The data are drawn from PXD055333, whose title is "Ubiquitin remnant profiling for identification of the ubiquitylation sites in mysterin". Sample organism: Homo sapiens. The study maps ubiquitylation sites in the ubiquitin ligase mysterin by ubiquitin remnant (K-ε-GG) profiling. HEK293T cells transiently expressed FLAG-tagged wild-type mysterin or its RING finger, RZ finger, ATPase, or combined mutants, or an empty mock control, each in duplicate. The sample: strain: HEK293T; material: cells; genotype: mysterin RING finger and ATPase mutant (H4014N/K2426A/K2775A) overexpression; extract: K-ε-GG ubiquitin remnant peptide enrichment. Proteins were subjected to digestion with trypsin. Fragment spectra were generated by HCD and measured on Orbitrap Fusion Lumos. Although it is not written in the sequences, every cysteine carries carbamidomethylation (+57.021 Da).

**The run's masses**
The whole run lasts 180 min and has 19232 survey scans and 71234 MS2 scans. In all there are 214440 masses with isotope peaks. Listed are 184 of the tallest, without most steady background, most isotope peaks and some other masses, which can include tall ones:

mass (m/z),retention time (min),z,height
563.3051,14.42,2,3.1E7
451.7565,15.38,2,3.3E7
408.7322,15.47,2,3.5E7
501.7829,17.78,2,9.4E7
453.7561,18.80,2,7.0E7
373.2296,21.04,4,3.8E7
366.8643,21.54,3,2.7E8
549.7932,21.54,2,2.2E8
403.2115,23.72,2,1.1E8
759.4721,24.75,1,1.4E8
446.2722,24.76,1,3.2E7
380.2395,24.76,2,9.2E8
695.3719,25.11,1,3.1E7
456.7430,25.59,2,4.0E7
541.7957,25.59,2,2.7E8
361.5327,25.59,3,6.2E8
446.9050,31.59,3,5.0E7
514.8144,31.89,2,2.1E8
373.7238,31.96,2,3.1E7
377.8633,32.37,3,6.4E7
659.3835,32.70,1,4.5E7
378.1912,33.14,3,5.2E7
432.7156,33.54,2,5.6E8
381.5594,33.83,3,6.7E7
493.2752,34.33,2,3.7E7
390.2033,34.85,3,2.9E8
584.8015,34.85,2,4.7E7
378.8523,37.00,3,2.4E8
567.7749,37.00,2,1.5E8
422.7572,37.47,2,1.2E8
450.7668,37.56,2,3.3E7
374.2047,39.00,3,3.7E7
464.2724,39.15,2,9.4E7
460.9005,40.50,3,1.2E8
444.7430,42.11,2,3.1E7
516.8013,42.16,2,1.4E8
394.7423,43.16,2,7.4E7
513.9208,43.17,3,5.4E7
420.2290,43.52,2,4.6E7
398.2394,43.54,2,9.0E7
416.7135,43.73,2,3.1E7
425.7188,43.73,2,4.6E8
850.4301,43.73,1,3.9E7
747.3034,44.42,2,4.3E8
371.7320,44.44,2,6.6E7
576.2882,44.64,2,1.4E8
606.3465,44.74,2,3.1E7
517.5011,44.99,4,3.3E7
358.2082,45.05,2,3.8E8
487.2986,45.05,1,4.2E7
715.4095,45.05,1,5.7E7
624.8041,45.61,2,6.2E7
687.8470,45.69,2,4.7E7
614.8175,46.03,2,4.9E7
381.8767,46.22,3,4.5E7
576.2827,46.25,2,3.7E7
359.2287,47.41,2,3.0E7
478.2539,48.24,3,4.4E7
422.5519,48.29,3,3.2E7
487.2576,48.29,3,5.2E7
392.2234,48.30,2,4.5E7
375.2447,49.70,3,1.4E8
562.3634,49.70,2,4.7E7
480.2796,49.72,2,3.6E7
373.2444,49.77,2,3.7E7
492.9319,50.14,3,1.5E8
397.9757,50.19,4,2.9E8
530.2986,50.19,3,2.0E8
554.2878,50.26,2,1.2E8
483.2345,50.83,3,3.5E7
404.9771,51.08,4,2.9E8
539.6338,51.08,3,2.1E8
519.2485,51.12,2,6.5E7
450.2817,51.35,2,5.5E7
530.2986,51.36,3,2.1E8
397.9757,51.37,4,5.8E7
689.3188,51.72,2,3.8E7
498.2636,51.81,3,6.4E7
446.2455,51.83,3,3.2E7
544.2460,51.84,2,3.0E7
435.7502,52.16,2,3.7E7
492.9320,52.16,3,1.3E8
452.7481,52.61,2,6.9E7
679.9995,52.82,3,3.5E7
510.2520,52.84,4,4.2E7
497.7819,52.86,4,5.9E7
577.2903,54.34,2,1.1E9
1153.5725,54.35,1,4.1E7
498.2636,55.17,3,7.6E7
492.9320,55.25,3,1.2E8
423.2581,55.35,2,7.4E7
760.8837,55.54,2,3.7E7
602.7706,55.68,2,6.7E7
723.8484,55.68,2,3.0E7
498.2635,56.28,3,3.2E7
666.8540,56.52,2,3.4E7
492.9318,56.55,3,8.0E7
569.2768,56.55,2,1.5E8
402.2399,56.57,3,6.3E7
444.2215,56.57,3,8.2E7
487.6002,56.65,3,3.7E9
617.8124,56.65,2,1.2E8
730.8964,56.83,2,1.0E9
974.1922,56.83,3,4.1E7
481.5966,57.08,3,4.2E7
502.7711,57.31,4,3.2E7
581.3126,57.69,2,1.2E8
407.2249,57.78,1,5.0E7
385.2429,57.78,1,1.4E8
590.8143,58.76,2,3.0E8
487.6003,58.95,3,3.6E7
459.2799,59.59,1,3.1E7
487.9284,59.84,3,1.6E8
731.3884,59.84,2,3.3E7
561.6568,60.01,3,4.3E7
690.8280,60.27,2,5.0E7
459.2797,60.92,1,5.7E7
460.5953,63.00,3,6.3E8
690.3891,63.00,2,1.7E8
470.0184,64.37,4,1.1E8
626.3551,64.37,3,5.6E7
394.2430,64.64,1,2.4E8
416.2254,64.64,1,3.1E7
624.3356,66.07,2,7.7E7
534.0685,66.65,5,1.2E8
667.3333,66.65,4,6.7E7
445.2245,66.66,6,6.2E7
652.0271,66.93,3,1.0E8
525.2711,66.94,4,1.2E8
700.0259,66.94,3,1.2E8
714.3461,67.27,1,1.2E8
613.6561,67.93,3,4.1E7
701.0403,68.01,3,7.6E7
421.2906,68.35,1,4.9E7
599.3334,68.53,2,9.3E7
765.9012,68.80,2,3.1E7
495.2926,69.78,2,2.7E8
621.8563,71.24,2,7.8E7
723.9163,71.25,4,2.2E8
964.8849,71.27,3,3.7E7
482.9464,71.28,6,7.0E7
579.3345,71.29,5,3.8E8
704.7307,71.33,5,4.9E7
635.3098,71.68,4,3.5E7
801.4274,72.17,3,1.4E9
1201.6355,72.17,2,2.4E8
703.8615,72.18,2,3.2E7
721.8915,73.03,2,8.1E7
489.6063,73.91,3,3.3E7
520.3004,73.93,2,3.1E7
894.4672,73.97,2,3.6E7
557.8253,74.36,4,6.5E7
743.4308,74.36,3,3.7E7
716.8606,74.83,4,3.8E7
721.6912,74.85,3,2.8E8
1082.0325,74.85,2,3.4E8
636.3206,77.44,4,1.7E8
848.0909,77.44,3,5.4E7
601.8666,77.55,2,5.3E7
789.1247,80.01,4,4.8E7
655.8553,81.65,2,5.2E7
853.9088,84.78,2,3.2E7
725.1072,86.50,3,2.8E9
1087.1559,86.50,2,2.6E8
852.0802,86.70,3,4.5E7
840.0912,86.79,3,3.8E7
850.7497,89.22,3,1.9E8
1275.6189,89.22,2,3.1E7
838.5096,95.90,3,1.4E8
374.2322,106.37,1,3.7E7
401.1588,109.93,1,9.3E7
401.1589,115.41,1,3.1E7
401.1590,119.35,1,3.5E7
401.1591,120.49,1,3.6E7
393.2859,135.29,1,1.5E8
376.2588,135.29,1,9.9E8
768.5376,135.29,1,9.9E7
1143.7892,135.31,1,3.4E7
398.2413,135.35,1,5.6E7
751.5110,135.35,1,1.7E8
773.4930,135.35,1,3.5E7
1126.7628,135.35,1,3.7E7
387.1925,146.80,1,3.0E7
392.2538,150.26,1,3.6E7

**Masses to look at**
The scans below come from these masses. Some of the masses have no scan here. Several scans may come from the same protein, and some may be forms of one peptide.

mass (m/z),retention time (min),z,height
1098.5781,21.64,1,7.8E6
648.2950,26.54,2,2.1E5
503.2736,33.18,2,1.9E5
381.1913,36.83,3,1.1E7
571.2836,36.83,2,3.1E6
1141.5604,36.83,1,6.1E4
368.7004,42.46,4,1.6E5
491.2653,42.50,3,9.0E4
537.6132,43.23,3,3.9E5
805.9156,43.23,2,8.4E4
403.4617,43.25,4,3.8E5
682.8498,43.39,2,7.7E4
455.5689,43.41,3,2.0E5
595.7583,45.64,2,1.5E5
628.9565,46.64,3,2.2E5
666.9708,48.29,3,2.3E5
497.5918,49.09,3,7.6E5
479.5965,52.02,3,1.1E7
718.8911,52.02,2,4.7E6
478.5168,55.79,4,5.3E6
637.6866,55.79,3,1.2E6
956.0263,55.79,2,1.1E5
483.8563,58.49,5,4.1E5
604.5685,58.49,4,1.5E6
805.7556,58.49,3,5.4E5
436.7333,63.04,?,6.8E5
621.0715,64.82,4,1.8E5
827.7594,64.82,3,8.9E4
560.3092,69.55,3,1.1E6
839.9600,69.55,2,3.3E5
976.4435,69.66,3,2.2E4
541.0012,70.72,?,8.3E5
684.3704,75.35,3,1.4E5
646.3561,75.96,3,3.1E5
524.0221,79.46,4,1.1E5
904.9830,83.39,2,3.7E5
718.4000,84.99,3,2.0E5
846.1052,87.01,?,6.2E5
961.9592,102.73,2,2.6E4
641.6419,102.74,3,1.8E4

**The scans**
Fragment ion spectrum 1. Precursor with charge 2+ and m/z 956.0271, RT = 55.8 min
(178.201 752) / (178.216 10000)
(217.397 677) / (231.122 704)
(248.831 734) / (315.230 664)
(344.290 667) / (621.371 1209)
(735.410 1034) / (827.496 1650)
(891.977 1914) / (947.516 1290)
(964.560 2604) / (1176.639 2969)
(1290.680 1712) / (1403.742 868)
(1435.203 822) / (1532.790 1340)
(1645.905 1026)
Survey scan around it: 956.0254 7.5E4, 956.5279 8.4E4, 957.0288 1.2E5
Fragment assignments:
y10	1176.64
y8	964.56
y15 2+	891.98
y11	1290.68
y7	827.50
y13	1532.79
precursor-NH3 2+	947.52
b5	621.37
b6	735.41
y14	1645.91
y12	1403.74
Candidate: KHLEINPDHPIVETLR
Confidence: 0.99
From: Heat shock protein HSP 90-beta (HSP90AB1, P08238)

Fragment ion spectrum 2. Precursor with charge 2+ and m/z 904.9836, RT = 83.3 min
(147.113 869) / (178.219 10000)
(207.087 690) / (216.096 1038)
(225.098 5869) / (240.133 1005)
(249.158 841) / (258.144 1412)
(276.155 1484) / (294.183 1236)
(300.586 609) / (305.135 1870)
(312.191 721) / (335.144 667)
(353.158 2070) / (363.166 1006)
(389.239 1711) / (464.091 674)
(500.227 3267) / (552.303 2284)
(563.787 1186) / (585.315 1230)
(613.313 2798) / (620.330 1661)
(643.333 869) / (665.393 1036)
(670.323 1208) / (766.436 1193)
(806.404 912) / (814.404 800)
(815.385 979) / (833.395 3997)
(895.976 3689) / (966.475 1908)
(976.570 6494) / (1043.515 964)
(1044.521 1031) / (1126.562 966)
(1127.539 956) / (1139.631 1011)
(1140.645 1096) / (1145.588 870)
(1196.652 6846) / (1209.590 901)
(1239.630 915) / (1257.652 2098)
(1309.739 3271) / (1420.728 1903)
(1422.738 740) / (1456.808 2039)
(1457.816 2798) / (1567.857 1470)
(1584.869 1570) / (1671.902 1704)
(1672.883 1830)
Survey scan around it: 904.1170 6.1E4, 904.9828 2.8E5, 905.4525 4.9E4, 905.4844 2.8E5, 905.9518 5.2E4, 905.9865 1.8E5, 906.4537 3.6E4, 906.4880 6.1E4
Fragment assignments:
y10	1196.65
y8	976.57
b2	225.10
b7	833.40
precursor-H2O 2+	895.98
y11	1309.74
b4	500.23
b5	613.31
y12 isotope	1457.82
y4	552.30
b11	1257.65
b3	353.16
y12	1456.81
b12	1420.73
y3	389.24
y14	1671.90
b11-H2O 2+	620.33
y13	1584.87
y2	276.16
y13-NH3	1567.86
y2-H2O	258.14
internal PIT-H2O	294.18
a5	585.32
b6	670.32
y6	766.44
b10-H2O 2+	563.79
internal SQ	216.10
y5	665.39
y9	1139.63
internal SQF	363.17
b7-H2O	815.39
b10-H2O	1126.56
b10-NH3	1127.54
y1	147.11
internal PIT	312.19
b2-H2O	207.09
b3-H2O	335.14
Candidate: HSQFIGYPITLYLEK
Confidence: 0.50
Not ruled out: HSQFLGYPITLYLEK - 0.50
Leucine and isoleucine cannot be told apart here.
From: Heat shock protein HSP 90-beta (HSP90AB1, P08238) (or a close relative)

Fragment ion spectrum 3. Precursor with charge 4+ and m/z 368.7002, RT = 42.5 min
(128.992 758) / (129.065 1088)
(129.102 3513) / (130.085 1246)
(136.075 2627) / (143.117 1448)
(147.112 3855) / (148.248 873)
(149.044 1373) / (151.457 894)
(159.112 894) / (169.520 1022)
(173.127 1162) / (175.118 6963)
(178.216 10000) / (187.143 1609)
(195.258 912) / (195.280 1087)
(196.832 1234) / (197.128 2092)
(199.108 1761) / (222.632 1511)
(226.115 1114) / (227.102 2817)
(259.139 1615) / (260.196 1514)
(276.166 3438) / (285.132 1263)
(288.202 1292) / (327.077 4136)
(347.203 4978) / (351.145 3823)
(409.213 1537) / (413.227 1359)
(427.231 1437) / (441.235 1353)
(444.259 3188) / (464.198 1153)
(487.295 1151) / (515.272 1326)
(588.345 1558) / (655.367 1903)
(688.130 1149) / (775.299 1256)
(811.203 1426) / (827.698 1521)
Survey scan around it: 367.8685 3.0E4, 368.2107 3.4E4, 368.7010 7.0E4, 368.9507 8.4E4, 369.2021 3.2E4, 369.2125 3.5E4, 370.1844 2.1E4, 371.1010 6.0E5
Fragment assignments:
y1	175.12
y3	347.20
y2	276.17
y4	444.26
b4	655.37
y2-NH3	259.14
y7 2+	409.21
y4 2+	222.63
y4-NH3	427.23
b6 2+	441.24
Candidate: KK[GG]HFPEFPATR
Confidence: 0.85
Not ruled out: K[GG]KHFPEFPATR - 0.15
Same sequence; the site is what is uncertain.
From: Coiled-coil domain-containing protein 50 (CCDC50, Q8IVM0)

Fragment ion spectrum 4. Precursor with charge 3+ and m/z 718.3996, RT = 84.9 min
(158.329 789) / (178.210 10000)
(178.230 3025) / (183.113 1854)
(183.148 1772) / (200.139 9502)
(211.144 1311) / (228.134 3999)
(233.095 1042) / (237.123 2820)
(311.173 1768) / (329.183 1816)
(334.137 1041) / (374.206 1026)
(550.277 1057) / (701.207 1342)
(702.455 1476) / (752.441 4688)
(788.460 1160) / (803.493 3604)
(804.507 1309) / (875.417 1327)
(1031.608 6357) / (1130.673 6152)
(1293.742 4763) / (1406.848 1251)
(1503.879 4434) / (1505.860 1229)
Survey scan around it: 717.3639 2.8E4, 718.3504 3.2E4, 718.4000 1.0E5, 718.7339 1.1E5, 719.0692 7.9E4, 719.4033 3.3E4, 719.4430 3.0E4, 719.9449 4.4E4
Fragment assignments:
a2	200.14
y8	1031.61
y9	1130.67
y10	1293.74
y12 2+	752.44
y12	1503.88
b2	228.13
y6	803.49
b3	329.18
internal PL-CO	183.15
b3-H2O	311.17
y5	702.46
internal PL	211.14
y11	1406.85
internal PLY	374.21
Candidate: NLTYSAPLYVDITK[GG]TVIK
Confidence: 0.98
From: DNA-directed RNA polymerase II subunit RPB2 (POLR2B, P30876)

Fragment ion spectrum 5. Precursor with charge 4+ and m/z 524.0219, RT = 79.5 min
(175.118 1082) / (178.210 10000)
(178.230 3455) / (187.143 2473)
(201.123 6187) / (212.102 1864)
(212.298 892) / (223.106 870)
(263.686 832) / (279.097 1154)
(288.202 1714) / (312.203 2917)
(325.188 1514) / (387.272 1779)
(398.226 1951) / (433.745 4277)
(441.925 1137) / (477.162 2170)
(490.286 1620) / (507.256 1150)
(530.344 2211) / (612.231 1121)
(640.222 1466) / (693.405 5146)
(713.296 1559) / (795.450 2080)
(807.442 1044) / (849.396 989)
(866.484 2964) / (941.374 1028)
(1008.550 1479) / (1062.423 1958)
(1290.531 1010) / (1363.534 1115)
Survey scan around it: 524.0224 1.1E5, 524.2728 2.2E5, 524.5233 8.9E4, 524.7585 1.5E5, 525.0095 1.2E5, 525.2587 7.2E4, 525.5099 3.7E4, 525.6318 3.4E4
Fragment assignments:
y8 2+	433.75
y8	866.48
y5 2+	312.20
b4-H2O	477.16
y7	795.45
y7 2+	398.23
y3	387.27
y9 2+	490.29
b5-H2O	640.22
y1	175.12
Candidate: ESYDYLK[GG]TLAGDVHIVR
Confidence: 0.90
From: Vacuolar protein sorting-associated protein 29 (VPS29, Q9UBQ0)

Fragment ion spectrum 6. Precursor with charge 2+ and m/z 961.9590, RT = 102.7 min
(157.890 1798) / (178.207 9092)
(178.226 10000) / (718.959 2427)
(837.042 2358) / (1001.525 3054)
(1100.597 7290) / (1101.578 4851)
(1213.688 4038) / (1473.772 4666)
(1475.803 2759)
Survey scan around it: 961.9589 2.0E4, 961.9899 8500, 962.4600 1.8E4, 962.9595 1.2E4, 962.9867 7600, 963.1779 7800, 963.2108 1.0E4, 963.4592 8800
Fragment assignments:
y9	1100.60
y12	1473.77
y10	1213.69
y8	1001.53
Candidate: SSDCPYIVQFYGALFR
Confidence: 0.90
From: Dual specificity mitogen-activated protein kinase kinase 4 (MAP2K4, P45985)

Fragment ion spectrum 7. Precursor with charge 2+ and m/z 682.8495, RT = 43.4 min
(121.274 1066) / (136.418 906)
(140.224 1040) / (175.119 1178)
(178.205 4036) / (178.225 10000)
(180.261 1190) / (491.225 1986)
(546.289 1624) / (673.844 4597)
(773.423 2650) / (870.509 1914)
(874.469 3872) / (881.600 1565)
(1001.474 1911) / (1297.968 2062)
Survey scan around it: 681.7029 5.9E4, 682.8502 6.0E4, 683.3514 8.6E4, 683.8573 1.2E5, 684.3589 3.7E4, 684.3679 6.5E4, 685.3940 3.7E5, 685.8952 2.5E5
Fragment assignments:
precursor-H2O 2+	673.84
y6	874.47
y5	773.42
b4	491.23
y3	546.29
y1	175.12
Candidate: [Gln->pyro-Glu]-QIEHTLNEK[GG]R
Confidence: 0.90
From: cAMP-dependent protein kinase catalytic subunit alpha (PRKACA, P17612) (or a close relative)

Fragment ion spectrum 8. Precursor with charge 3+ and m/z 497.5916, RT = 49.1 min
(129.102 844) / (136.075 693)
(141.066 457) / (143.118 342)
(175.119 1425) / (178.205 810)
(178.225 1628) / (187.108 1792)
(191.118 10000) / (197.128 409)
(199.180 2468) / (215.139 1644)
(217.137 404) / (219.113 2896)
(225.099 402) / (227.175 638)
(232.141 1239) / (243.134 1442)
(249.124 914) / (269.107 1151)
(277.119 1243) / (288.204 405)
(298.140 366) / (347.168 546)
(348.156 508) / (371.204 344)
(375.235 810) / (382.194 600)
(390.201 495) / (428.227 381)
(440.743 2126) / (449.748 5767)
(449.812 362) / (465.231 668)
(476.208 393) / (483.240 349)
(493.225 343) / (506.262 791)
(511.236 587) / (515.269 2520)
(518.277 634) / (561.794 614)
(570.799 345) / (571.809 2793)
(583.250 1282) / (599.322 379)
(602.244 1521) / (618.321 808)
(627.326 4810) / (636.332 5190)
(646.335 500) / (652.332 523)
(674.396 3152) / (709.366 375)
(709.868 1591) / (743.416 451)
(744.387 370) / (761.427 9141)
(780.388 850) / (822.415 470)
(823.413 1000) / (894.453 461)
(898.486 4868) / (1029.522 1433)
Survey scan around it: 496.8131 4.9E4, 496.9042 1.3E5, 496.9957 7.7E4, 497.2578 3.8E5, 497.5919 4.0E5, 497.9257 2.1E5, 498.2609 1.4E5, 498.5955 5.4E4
Fragment assignments: no assignments
Candidate: none found

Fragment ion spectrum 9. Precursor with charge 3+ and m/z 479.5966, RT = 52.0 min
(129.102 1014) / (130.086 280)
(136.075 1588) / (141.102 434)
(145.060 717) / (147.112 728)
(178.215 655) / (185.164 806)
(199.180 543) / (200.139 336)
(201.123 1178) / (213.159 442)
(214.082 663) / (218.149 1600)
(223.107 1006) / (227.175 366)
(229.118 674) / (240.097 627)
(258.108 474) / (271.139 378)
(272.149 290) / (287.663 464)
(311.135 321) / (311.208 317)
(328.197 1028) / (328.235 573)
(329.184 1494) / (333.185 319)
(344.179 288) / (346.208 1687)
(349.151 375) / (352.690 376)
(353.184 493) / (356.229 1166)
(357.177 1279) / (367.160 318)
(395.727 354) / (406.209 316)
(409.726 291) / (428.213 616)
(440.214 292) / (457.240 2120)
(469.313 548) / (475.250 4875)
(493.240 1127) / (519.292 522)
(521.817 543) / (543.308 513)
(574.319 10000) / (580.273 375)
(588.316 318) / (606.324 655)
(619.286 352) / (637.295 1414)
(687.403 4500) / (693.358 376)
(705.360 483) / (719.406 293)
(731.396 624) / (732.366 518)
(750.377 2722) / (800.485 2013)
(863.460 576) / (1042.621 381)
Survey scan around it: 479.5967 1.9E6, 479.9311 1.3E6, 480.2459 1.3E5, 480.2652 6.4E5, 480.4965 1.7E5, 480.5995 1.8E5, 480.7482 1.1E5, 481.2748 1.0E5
Fragment assignments:
y5	574.32
y4	475.25
y6	687.40
b6	750.38
y4-H2O	457.24
y7	800.49
y3	346.21
y2	218.15
imm Y	136.08
y3-NH3	329.18
b5	637.30
internal VEQ	357.18
y2-NH3	201.12
internal K[GG]L	356.23
internal SYK[GG]	493.24
y3-H2O	328.20
y1-H2O	129.10
internal LV-CO	185.16
y1	147.11
b2	145.06
internal VE	229.12
b3-H2O	214.08
internal SYK[GG]L	606.32
internal EQ-H2O	240.10
internal VEQA	428.21
b7	863.46
internal K[GG]L-CO	328.24
internal K[GG]LL	469.31
internal LL-CO	199.18
y8 2+	521.82
internal YK[GG]L	519.29
b6-H2O	732.37
internal EQ	258.11
y5 2+	287.66
internal LV	213.16
y8	1042.62
internal SSYK[GG]	580.27
internal LL	227.18
b5-H2O	619.29
y2-H2O	200.14
internal YK[GG]	406.21
y1-NH3	130.09
Candidate: GSSYK[GG]LLVEQAK
Confidence: 0.99
From: Dual E2 ubiquitin-conjugating enzyme/E3 ubiquitin-protein ligase BIRC6 (BIRC6, Q9NR09)

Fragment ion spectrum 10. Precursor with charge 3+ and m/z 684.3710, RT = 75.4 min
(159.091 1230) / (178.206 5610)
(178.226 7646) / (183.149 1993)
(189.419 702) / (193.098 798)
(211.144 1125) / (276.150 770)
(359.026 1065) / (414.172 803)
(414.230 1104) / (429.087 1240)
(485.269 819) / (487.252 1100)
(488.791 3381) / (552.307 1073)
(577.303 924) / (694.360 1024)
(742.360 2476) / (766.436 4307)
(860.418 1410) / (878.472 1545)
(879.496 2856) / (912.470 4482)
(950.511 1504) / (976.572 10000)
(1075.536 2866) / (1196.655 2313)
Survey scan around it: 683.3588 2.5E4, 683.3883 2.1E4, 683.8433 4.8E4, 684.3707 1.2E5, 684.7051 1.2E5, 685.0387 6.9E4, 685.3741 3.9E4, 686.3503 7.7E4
Fragment assignments:
y8	976.57
b7	912.47
y6	766.44
y8 2+	488.79
b8	1075.54
b5	742.36
y10	1196.66
internal PI-CO	183.15
internal PI	211.14
y4	552.31
Candidate: K[GG]HSQFIGYPITLYLEK
Confidence: 0.45
Not ruled out: K[GG]HSQFLGYPITLYLEK - 0.45
Leucine and isoleucine cannot be told apart here.
From: Heat shock protein HSP 90-beta (HSP90AB1, P08238) (or a close relative)

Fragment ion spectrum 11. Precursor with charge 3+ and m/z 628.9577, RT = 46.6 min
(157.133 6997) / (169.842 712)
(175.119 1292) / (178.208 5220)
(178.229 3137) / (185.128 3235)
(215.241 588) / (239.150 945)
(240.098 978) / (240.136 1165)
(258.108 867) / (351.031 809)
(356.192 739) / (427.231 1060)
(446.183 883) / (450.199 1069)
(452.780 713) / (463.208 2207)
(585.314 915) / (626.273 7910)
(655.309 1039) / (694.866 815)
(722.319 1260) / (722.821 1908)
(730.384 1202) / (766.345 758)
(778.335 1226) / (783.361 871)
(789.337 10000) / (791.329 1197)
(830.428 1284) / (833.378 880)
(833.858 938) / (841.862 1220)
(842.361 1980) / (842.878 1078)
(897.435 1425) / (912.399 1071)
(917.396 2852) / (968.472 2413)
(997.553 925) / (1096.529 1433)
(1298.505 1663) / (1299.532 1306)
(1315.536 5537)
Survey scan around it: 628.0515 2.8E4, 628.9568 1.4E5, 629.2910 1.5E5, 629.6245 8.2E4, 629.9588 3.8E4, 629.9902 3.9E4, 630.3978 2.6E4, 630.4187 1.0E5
Fragment assignments:
y5	789.34
y4	626.27
a2	157.13
y10	1315.54
b2	185.13
y6	917.40
b9	968.47
y3	463.21
y13-NH3 2+	842.36
y11 2+ isotope	722.82
y10-NH3	1298.51
b10	1096.53
b8	897.44
y1	175.12
y11 2+	722.32
y13-H2O 2+	841.86
internal EQ-H2O	240.10
y3-NH3	446.18
internal EQ	258.11
Candidate: ALEQKPDDAQYYCQR
Confidence: 0.99
From: Protein SGT1 homolog (SUGT1, Q9Y2Z0)

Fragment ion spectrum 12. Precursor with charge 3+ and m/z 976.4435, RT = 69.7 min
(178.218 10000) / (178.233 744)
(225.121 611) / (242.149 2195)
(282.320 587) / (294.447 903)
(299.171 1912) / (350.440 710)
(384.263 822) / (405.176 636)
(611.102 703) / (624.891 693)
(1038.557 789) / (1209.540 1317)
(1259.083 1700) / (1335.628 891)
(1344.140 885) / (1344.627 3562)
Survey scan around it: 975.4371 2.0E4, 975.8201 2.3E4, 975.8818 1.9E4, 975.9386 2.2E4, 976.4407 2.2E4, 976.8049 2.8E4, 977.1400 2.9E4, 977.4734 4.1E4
Fragment assignments: no assignments
Candidate: no reliable match

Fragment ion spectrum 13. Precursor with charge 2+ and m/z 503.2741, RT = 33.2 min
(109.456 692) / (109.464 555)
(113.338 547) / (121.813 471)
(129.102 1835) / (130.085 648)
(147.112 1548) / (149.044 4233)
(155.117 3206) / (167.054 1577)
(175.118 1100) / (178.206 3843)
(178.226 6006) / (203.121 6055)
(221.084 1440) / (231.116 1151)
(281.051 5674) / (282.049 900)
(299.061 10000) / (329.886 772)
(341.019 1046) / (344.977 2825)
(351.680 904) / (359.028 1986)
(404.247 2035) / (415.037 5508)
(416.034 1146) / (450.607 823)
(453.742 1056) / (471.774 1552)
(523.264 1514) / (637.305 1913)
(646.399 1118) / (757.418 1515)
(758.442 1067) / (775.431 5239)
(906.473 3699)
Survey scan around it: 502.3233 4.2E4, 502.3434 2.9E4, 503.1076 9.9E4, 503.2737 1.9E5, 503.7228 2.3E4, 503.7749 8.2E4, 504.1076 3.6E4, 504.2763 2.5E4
Fragment assignments:
a2	203.12
y6	775.43
y7	906.47
y4	404.25
y1-H2O	129.10
y1	147.11
y6-H2O	757.42
b2	231.12
y5	646.40
y7 2+	453.74
y1-NH3	130.09
Candidate: VMEK[GG]GSLK
Confidence: 0.99
From: Tyrosine-protein phosphatase non-receptor type 1 (PTPN1, P18031)

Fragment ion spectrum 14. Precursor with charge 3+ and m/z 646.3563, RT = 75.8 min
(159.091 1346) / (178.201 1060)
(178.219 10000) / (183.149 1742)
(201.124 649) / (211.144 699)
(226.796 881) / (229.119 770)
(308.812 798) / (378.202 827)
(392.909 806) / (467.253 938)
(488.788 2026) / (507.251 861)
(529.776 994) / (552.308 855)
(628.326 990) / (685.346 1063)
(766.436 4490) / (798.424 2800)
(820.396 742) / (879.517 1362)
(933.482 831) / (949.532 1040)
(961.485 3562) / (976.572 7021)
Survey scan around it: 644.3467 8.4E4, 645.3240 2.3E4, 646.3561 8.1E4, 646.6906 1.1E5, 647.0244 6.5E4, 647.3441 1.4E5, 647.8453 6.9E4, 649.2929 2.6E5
Fragment assignments:
y8	976.57
y6	766.44
b8	961.49
b7	798.42
y8 2+	488.79
internal PI-CO	183.15
y7	879.52
b9 2+	529.78
b5	628.33
y4	552.31
internal TLY	378.20
internal PI	211.14
Candidate: KHSQFIGYPITLYLEK
Confidence: 0.45
Not ruled out: KHSQFLGYPITLYLEK - 0.45
Leucine and isoleucine cannot be told apart here.
From: Heat shock protein HSP 90-beta (HSP90AB1, P08238) (or a close relative)

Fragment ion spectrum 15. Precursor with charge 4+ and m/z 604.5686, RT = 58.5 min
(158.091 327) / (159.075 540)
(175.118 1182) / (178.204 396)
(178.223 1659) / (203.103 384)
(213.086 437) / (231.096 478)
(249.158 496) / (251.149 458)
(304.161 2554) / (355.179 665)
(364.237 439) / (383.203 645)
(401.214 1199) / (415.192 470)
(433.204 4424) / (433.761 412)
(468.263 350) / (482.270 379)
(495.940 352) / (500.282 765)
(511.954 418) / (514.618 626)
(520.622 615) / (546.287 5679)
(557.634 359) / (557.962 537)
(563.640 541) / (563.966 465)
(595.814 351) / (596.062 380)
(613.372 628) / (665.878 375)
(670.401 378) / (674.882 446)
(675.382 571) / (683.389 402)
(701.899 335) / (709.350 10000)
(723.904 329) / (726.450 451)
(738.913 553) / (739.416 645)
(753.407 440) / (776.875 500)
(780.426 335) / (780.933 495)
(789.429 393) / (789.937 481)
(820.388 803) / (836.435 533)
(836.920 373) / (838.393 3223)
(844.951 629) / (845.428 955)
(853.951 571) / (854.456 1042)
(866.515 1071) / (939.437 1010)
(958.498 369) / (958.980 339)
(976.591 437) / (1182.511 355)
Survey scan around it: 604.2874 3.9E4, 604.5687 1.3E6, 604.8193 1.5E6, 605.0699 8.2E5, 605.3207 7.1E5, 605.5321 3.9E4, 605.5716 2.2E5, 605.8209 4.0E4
Fragment assignments:
y5	709.35
y4	546.29
y3	433.20
y6	838.39
y2	304.16
b3	401.21
y1	175.12
b14 2+ isotope	854.46
y7	939.44
y6-H2O	820.39
b4	500.28
y5 2+	355.18
b3-H2O	383.20
b12 2+ isotope	739.42
b14-H2O 2+	844.95
b5	613.37
b11 2+ isotope	675.38
b14 2+	853.95
b12 2+	738.91
b2	159.08
y12 2+	776.88
b13-H2O 2+ isotope	780.93
b13 2+ isotope	789.94
internal TE	231.10
y3-H2O	415.19
internal LH	251.15
b6	726.45
b11 2+	674.88
b8	976.59
internal TE-H2O	213.09
b13 2+	789.43
internal TE-CO	203.10
b4-H2O	482.27
b11-H2O 2+	665.88
y15 2+	958.50
b13-H2O 2+	780.43
y1-NH3	158.09
Candidate: GTK[GG]VILHLKEDQTEYLEER
Confidence: 0.99
From: Heat shock protein HSP 90-beta (HSP90AB1, P08238) (or a close relative)

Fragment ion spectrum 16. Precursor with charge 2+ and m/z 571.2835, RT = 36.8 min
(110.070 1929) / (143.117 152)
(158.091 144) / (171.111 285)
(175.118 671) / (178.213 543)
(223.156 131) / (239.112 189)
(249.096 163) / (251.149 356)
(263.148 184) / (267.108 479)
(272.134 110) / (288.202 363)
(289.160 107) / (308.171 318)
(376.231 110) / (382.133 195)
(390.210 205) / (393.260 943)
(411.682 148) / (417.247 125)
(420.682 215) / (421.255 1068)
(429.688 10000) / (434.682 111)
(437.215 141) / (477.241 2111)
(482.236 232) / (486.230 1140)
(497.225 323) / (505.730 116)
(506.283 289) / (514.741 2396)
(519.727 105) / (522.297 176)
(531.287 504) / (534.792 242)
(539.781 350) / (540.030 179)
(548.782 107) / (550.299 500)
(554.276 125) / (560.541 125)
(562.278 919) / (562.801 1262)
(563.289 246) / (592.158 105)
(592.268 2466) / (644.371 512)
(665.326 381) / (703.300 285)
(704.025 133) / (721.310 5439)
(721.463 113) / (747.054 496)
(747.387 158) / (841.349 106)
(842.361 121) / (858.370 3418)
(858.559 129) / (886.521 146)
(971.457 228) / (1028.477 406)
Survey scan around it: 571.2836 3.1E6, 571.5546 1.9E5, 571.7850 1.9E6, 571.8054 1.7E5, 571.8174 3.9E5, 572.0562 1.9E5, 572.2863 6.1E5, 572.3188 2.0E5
Fragment assignments:
y7 2+	429.69
y6	721.31
y7	858.37
y5	592.27
y9 2+	514.74
y4	477.24
imm H	110.07
y8 2+	486.23
b4	421.26
a4	393.26
precursor-H2O 2+	562.28
y1	175.12
b5	550.30
internal HE	267.11
y9	1028.48
b6	665.33
internal IH	251.15
internal GIH	308.17
b2	171.11
y6-H2O	703.30
y8	971.46
y7-H2O 2+	420.68
y3	390.21
internal HED	382.13
internal HE-CO	239.11
internal HE-H2O	249.10
a2	143.12
y1-NH3	158.09
internal GIHE	437.22
internal IH-CO	223.16
y2-NH3	272.13
y2	289.16
y7-NH3	841.35
Candidate: LGIHEDSTNR
Confidence: 0.99
From: Heat shock protein HSP 90-beta (HSP90AB1, P08238)

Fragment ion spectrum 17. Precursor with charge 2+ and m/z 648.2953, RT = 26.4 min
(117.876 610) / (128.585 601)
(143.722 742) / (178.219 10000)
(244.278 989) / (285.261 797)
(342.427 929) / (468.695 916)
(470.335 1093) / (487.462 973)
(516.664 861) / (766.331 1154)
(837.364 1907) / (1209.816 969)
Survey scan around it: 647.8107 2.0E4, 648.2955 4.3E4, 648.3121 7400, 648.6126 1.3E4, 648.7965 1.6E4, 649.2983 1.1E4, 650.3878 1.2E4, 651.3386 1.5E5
Fragment assignments:
y8	837.36
y7	766.33
Candidate: TGSGGVASSSESNR
Confidence: 0.60
From: Splicing factor 3A subunit 2 (SF3A2, Q15428), if the peptide is right

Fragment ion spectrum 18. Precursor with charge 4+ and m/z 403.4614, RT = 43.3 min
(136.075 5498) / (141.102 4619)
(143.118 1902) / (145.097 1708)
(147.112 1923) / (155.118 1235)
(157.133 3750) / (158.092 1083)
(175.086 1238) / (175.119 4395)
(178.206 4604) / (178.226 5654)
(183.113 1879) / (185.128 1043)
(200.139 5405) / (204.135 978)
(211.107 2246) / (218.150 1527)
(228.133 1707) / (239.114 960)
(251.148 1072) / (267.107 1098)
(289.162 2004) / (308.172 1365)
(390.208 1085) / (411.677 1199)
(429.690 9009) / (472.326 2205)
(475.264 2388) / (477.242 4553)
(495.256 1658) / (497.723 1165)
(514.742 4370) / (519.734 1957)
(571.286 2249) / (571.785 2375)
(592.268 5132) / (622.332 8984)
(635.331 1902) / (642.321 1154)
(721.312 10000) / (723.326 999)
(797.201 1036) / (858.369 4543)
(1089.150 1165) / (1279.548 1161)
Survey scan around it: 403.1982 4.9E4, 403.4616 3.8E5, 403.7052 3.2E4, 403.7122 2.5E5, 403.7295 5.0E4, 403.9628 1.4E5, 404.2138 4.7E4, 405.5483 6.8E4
Relative to scan 16, the neutral mass is about 469.26 Da heavier. Recurring here: scan 16's y2, y3, y4, y5, y6, y7, y7 2+ and y9 2+.
Fragment assignments:
y6	721.31
y7 2+	429.69
a2	200.14
y5	592.27
y4	477.24
y7	858.37
y1	175.12
y9 2+	514.74
y10 2+ isotope	571.79
y10 2+	571.29
b2-NH3	211.11
y2	289.16
b2	228.13
internal GIH	308.17
internal HE	267.11
y3	390.21
y1-NH3	158.09
internal IH	251.15
internal HE-CO	239.11
Candidate: NLK[GG]LGIHEDSTNR
Confidence: 0.99
From: Heat shock protein HSP 90-beta (HSP90AB1, P08238)

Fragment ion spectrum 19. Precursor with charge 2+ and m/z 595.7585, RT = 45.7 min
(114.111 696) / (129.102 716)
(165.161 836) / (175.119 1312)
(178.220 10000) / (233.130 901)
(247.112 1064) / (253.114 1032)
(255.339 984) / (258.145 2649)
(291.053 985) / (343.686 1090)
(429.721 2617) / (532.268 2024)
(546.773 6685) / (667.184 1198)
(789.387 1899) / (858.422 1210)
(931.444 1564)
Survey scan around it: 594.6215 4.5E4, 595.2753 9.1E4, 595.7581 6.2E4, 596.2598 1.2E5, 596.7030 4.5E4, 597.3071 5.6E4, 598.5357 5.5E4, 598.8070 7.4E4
Fragment assignments: no assignments
Candidate: no reliable match

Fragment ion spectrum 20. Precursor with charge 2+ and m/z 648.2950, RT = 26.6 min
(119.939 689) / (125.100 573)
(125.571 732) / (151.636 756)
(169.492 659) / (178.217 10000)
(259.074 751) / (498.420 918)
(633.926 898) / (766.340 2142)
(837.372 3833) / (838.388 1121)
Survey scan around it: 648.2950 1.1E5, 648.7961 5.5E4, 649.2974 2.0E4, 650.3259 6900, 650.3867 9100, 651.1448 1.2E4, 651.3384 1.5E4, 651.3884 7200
Fragment assignments:
y8	837.37
y7	766.34
Candidate: TGSGGVASSSESNR
Confidence: 0.60
From: Splicing factor 3A subunit 2 (SF3A2, Q15428), if the peptide is right

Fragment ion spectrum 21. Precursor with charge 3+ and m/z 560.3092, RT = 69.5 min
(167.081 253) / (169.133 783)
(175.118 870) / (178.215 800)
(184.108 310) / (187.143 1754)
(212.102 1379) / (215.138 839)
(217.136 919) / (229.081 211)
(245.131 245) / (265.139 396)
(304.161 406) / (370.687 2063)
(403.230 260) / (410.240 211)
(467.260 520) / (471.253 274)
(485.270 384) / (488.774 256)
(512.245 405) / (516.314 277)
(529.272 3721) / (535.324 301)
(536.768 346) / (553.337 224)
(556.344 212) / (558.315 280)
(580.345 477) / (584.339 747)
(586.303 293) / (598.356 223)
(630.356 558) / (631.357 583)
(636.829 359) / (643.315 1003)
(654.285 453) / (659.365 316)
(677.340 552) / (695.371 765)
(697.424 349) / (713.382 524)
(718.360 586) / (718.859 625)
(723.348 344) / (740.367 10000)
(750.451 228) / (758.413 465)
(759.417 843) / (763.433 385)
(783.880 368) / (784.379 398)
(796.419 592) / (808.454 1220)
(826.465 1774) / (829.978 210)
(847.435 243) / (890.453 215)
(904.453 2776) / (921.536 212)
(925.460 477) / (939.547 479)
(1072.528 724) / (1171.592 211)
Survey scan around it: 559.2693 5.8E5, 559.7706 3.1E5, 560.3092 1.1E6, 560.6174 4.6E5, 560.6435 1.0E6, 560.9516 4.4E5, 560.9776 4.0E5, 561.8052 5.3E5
Fragment assignments:
y6	740.37
y4	529.27
y6 2+	370.69
b6	826.47
internal PN	212.10
b6-H2O	808.45
y5	643.32
y1	175.12
a2	215.14
b5-H2O	695.37
internal LK[GG]ID	584.34
b5	713.38
b3-H2O	467.26
b7	939.55
b4-H2O	580.35
y2	304.16
y4-NH3	512.25
y4 2+	265.14
b3	485.27
internal PN-CO	184.11
internal K[GG]ID	471.25
b4	598.36
b7-H2O	921.54
Candidate: ELK[GG]IDIIPNPQER
Confidence: 0.99
From: Heat shock protein HSP 90-beta (HSP90AB1, P08238) (or a close relative)

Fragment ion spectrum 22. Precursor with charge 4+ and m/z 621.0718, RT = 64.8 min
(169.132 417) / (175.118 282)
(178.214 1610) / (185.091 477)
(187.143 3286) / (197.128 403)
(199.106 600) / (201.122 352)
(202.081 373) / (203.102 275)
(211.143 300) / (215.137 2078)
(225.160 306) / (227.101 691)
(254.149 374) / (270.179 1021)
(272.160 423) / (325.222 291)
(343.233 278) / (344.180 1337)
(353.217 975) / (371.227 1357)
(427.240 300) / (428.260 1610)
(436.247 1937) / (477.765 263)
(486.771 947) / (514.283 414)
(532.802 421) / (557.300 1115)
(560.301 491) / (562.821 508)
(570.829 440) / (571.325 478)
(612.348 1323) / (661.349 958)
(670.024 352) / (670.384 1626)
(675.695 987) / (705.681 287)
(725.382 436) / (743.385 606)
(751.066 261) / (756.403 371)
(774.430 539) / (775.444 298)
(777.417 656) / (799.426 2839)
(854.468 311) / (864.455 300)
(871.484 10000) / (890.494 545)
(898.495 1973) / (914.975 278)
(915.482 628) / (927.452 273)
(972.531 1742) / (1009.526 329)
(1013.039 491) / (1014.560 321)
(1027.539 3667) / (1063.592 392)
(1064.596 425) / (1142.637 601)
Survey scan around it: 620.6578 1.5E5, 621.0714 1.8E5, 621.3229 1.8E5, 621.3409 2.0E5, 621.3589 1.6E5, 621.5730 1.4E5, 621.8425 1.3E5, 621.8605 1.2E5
Fragment assignments:
y16 3+	675.70
y6	777.42
y12 2+	743.39
y7	890.49
y16 2+	1013.04
y9 2+	570.83
y8 2+	514.28
y13 2+	864.46
y14 2+	914.98
a2	203.10
y18 3+	751.07
Candidate: ETPEPVTK[GG]TEDIHLFQQQVK
Confidence: 0.90
From: Uncharacterized protein C3orf38 (C3orf38, Q5JPI3)

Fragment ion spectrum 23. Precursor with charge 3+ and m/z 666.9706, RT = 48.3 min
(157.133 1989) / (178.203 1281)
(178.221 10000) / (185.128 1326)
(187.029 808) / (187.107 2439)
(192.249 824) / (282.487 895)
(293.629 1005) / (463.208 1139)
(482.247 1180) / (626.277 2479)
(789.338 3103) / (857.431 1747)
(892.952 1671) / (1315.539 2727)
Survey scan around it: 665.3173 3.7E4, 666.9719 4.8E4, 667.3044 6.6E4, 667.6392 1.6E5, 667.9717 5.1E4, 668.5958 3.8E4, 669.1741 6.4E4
Against scan 11, this peptide measures about 114.04 Da heavier. Shared peaks include scan 11's b2, y3, y4, y5 and y10.
Fragment assignments:
y5	789.34
y10	1315.54
y4	626.28
a2	157.13
b2	185.13
y3	463.21
Candidate: ALEQK[GG]PDDAQYYCQR
Confidence: 0.90
From: Protein SGT1 homolog (SUGT1, Q9Y2Z0)

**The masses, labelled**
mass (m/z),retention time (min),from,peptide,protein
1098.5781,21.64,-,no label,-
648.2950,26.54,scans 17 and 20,TGSGGVASSSESNR (uncertain),"SF3A2, if the peptide is right"
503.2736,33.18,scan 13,VMEK[GG]GSLK,PTPN1
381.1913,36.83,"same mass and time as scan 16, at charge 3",LGIHEDSTNR,HSP90AB1
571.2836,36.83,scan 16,LGIHEDSTNR,HSP90AB1
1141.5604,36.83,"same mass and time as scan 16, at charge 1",LGIHEDSTNR,HSP90AB1
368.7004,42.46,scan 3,KK[GG]HFPEFPATR (site uncertain),CCDC50
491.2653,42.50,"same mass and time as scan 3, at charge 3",KK[GG]HFPEFPATR (site uncertain),CCDC50
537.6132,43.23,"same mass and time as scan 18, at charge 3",NLK[GG]LGIHEDSTNR,HSP90AB1
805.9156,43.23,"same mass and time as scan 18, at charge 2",NLK[GG]LGIHEDSTNR,HSP90AB1
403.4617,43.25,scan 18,NLK[GG]LGIHEDSTNR,HSP90AB1
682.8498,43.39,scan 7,[Gln->pyro-Glu]-QIEHTLNEK[GG]R,PRKACA (or a close relative)
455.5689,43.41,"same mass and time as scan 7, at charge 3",[Gln->pyro-Glu]-QIEHTLNEK[GG]R,PRKACA (or a close relative)
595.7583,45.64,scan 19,no label,-
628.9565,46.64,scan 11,ALEQKPDDAQYYCQR,SUGT1
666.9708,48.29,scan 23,ALEQK[GG]PDDAQYYCQR,SUGT1
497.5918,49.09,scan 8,no label,-
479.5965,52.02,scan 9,GSSYK[GG]LLVEQAK,BIRC6
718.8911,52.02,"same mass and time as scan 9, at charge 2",GSSYK[GG]LLVEQAK,BIRC6
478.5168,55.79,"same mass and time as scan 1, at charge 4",KHLEINPDHPIVETLR,HSP90AB1
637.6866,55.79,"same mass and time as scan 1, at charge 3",KHLEINPDHPIVETLR,HSP90AB1
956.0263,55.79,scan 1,KHLEINPDHPIVETLR,HSP90AB1
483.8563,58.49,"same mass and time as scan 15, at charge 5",GTK[GG]VILHLKEDQTEYLEER,HSP90AB1 (or a close relative)
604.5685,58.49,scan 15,GTK[GG]VILHLKEDQTEYLEER,HSP90AB1 (or a close relative)
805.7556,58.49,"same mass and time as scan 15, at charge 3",GTK[GG]VILHLKEDQTEYLEER,HSP90AB1 (or a close relative)
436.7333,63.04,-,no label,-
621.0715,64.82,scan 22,ETPEPVTK[GG]TEDIHLFQQQVK,C3orf38
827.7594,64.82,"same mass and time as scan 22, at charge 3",ETPEPVTK[GG]TEDIHLFQQQVK,C3orf38
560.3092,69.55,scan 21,ELK[GG]IDIIPNPQER,HSP90AB1 (or a close relative)
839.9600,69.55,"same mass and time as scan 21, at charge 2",ELK[GG]IDIIPNPQER,HSP90AB1 (or a close relative)
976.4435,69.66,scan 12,no label,-
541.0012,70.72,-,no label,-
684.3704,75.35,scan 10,K[GG]HSQFIGYPITLYLEK (I or L uncertain),HSP90AB1 (or a close relative)
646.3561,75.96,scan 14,KHSQFIGYPITLYLEK (I or L uncertain),HSP90AB1 (or a close relative)
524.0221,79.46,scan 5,ESYDYLK[GG]TLAGDVHIVR,VPS29
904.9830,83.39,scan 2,HSQFIGYPITLYLEK (I or L uncertain),HSP90AB1 (or a close relative)
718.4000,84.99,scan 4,NLTYSAPLYVDITK[GG]TVIK,POLR2B
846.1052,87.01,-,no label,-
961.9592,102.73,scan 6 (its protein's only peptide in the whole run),SSDCPYIVQFYGALFR,MAP2K4 (rests on one peptide)
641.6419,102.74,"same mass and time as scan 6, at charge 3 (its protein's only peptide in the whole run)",SSDCPYIVQFYGALFR,MAP2K4 (rests on one peptide)

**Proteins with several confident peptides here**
- Scans 1, 2, 10, 14, 15, 16, 18 and 21: 7 peptides of Heat shock protein HSP 90-beta (HSP90AB1, P08238). These scans cover residues 70-82, 178-196, 204-219, 436-448 and 624-639 of its 724 residues. 4 of the peptides could also come from a close relative.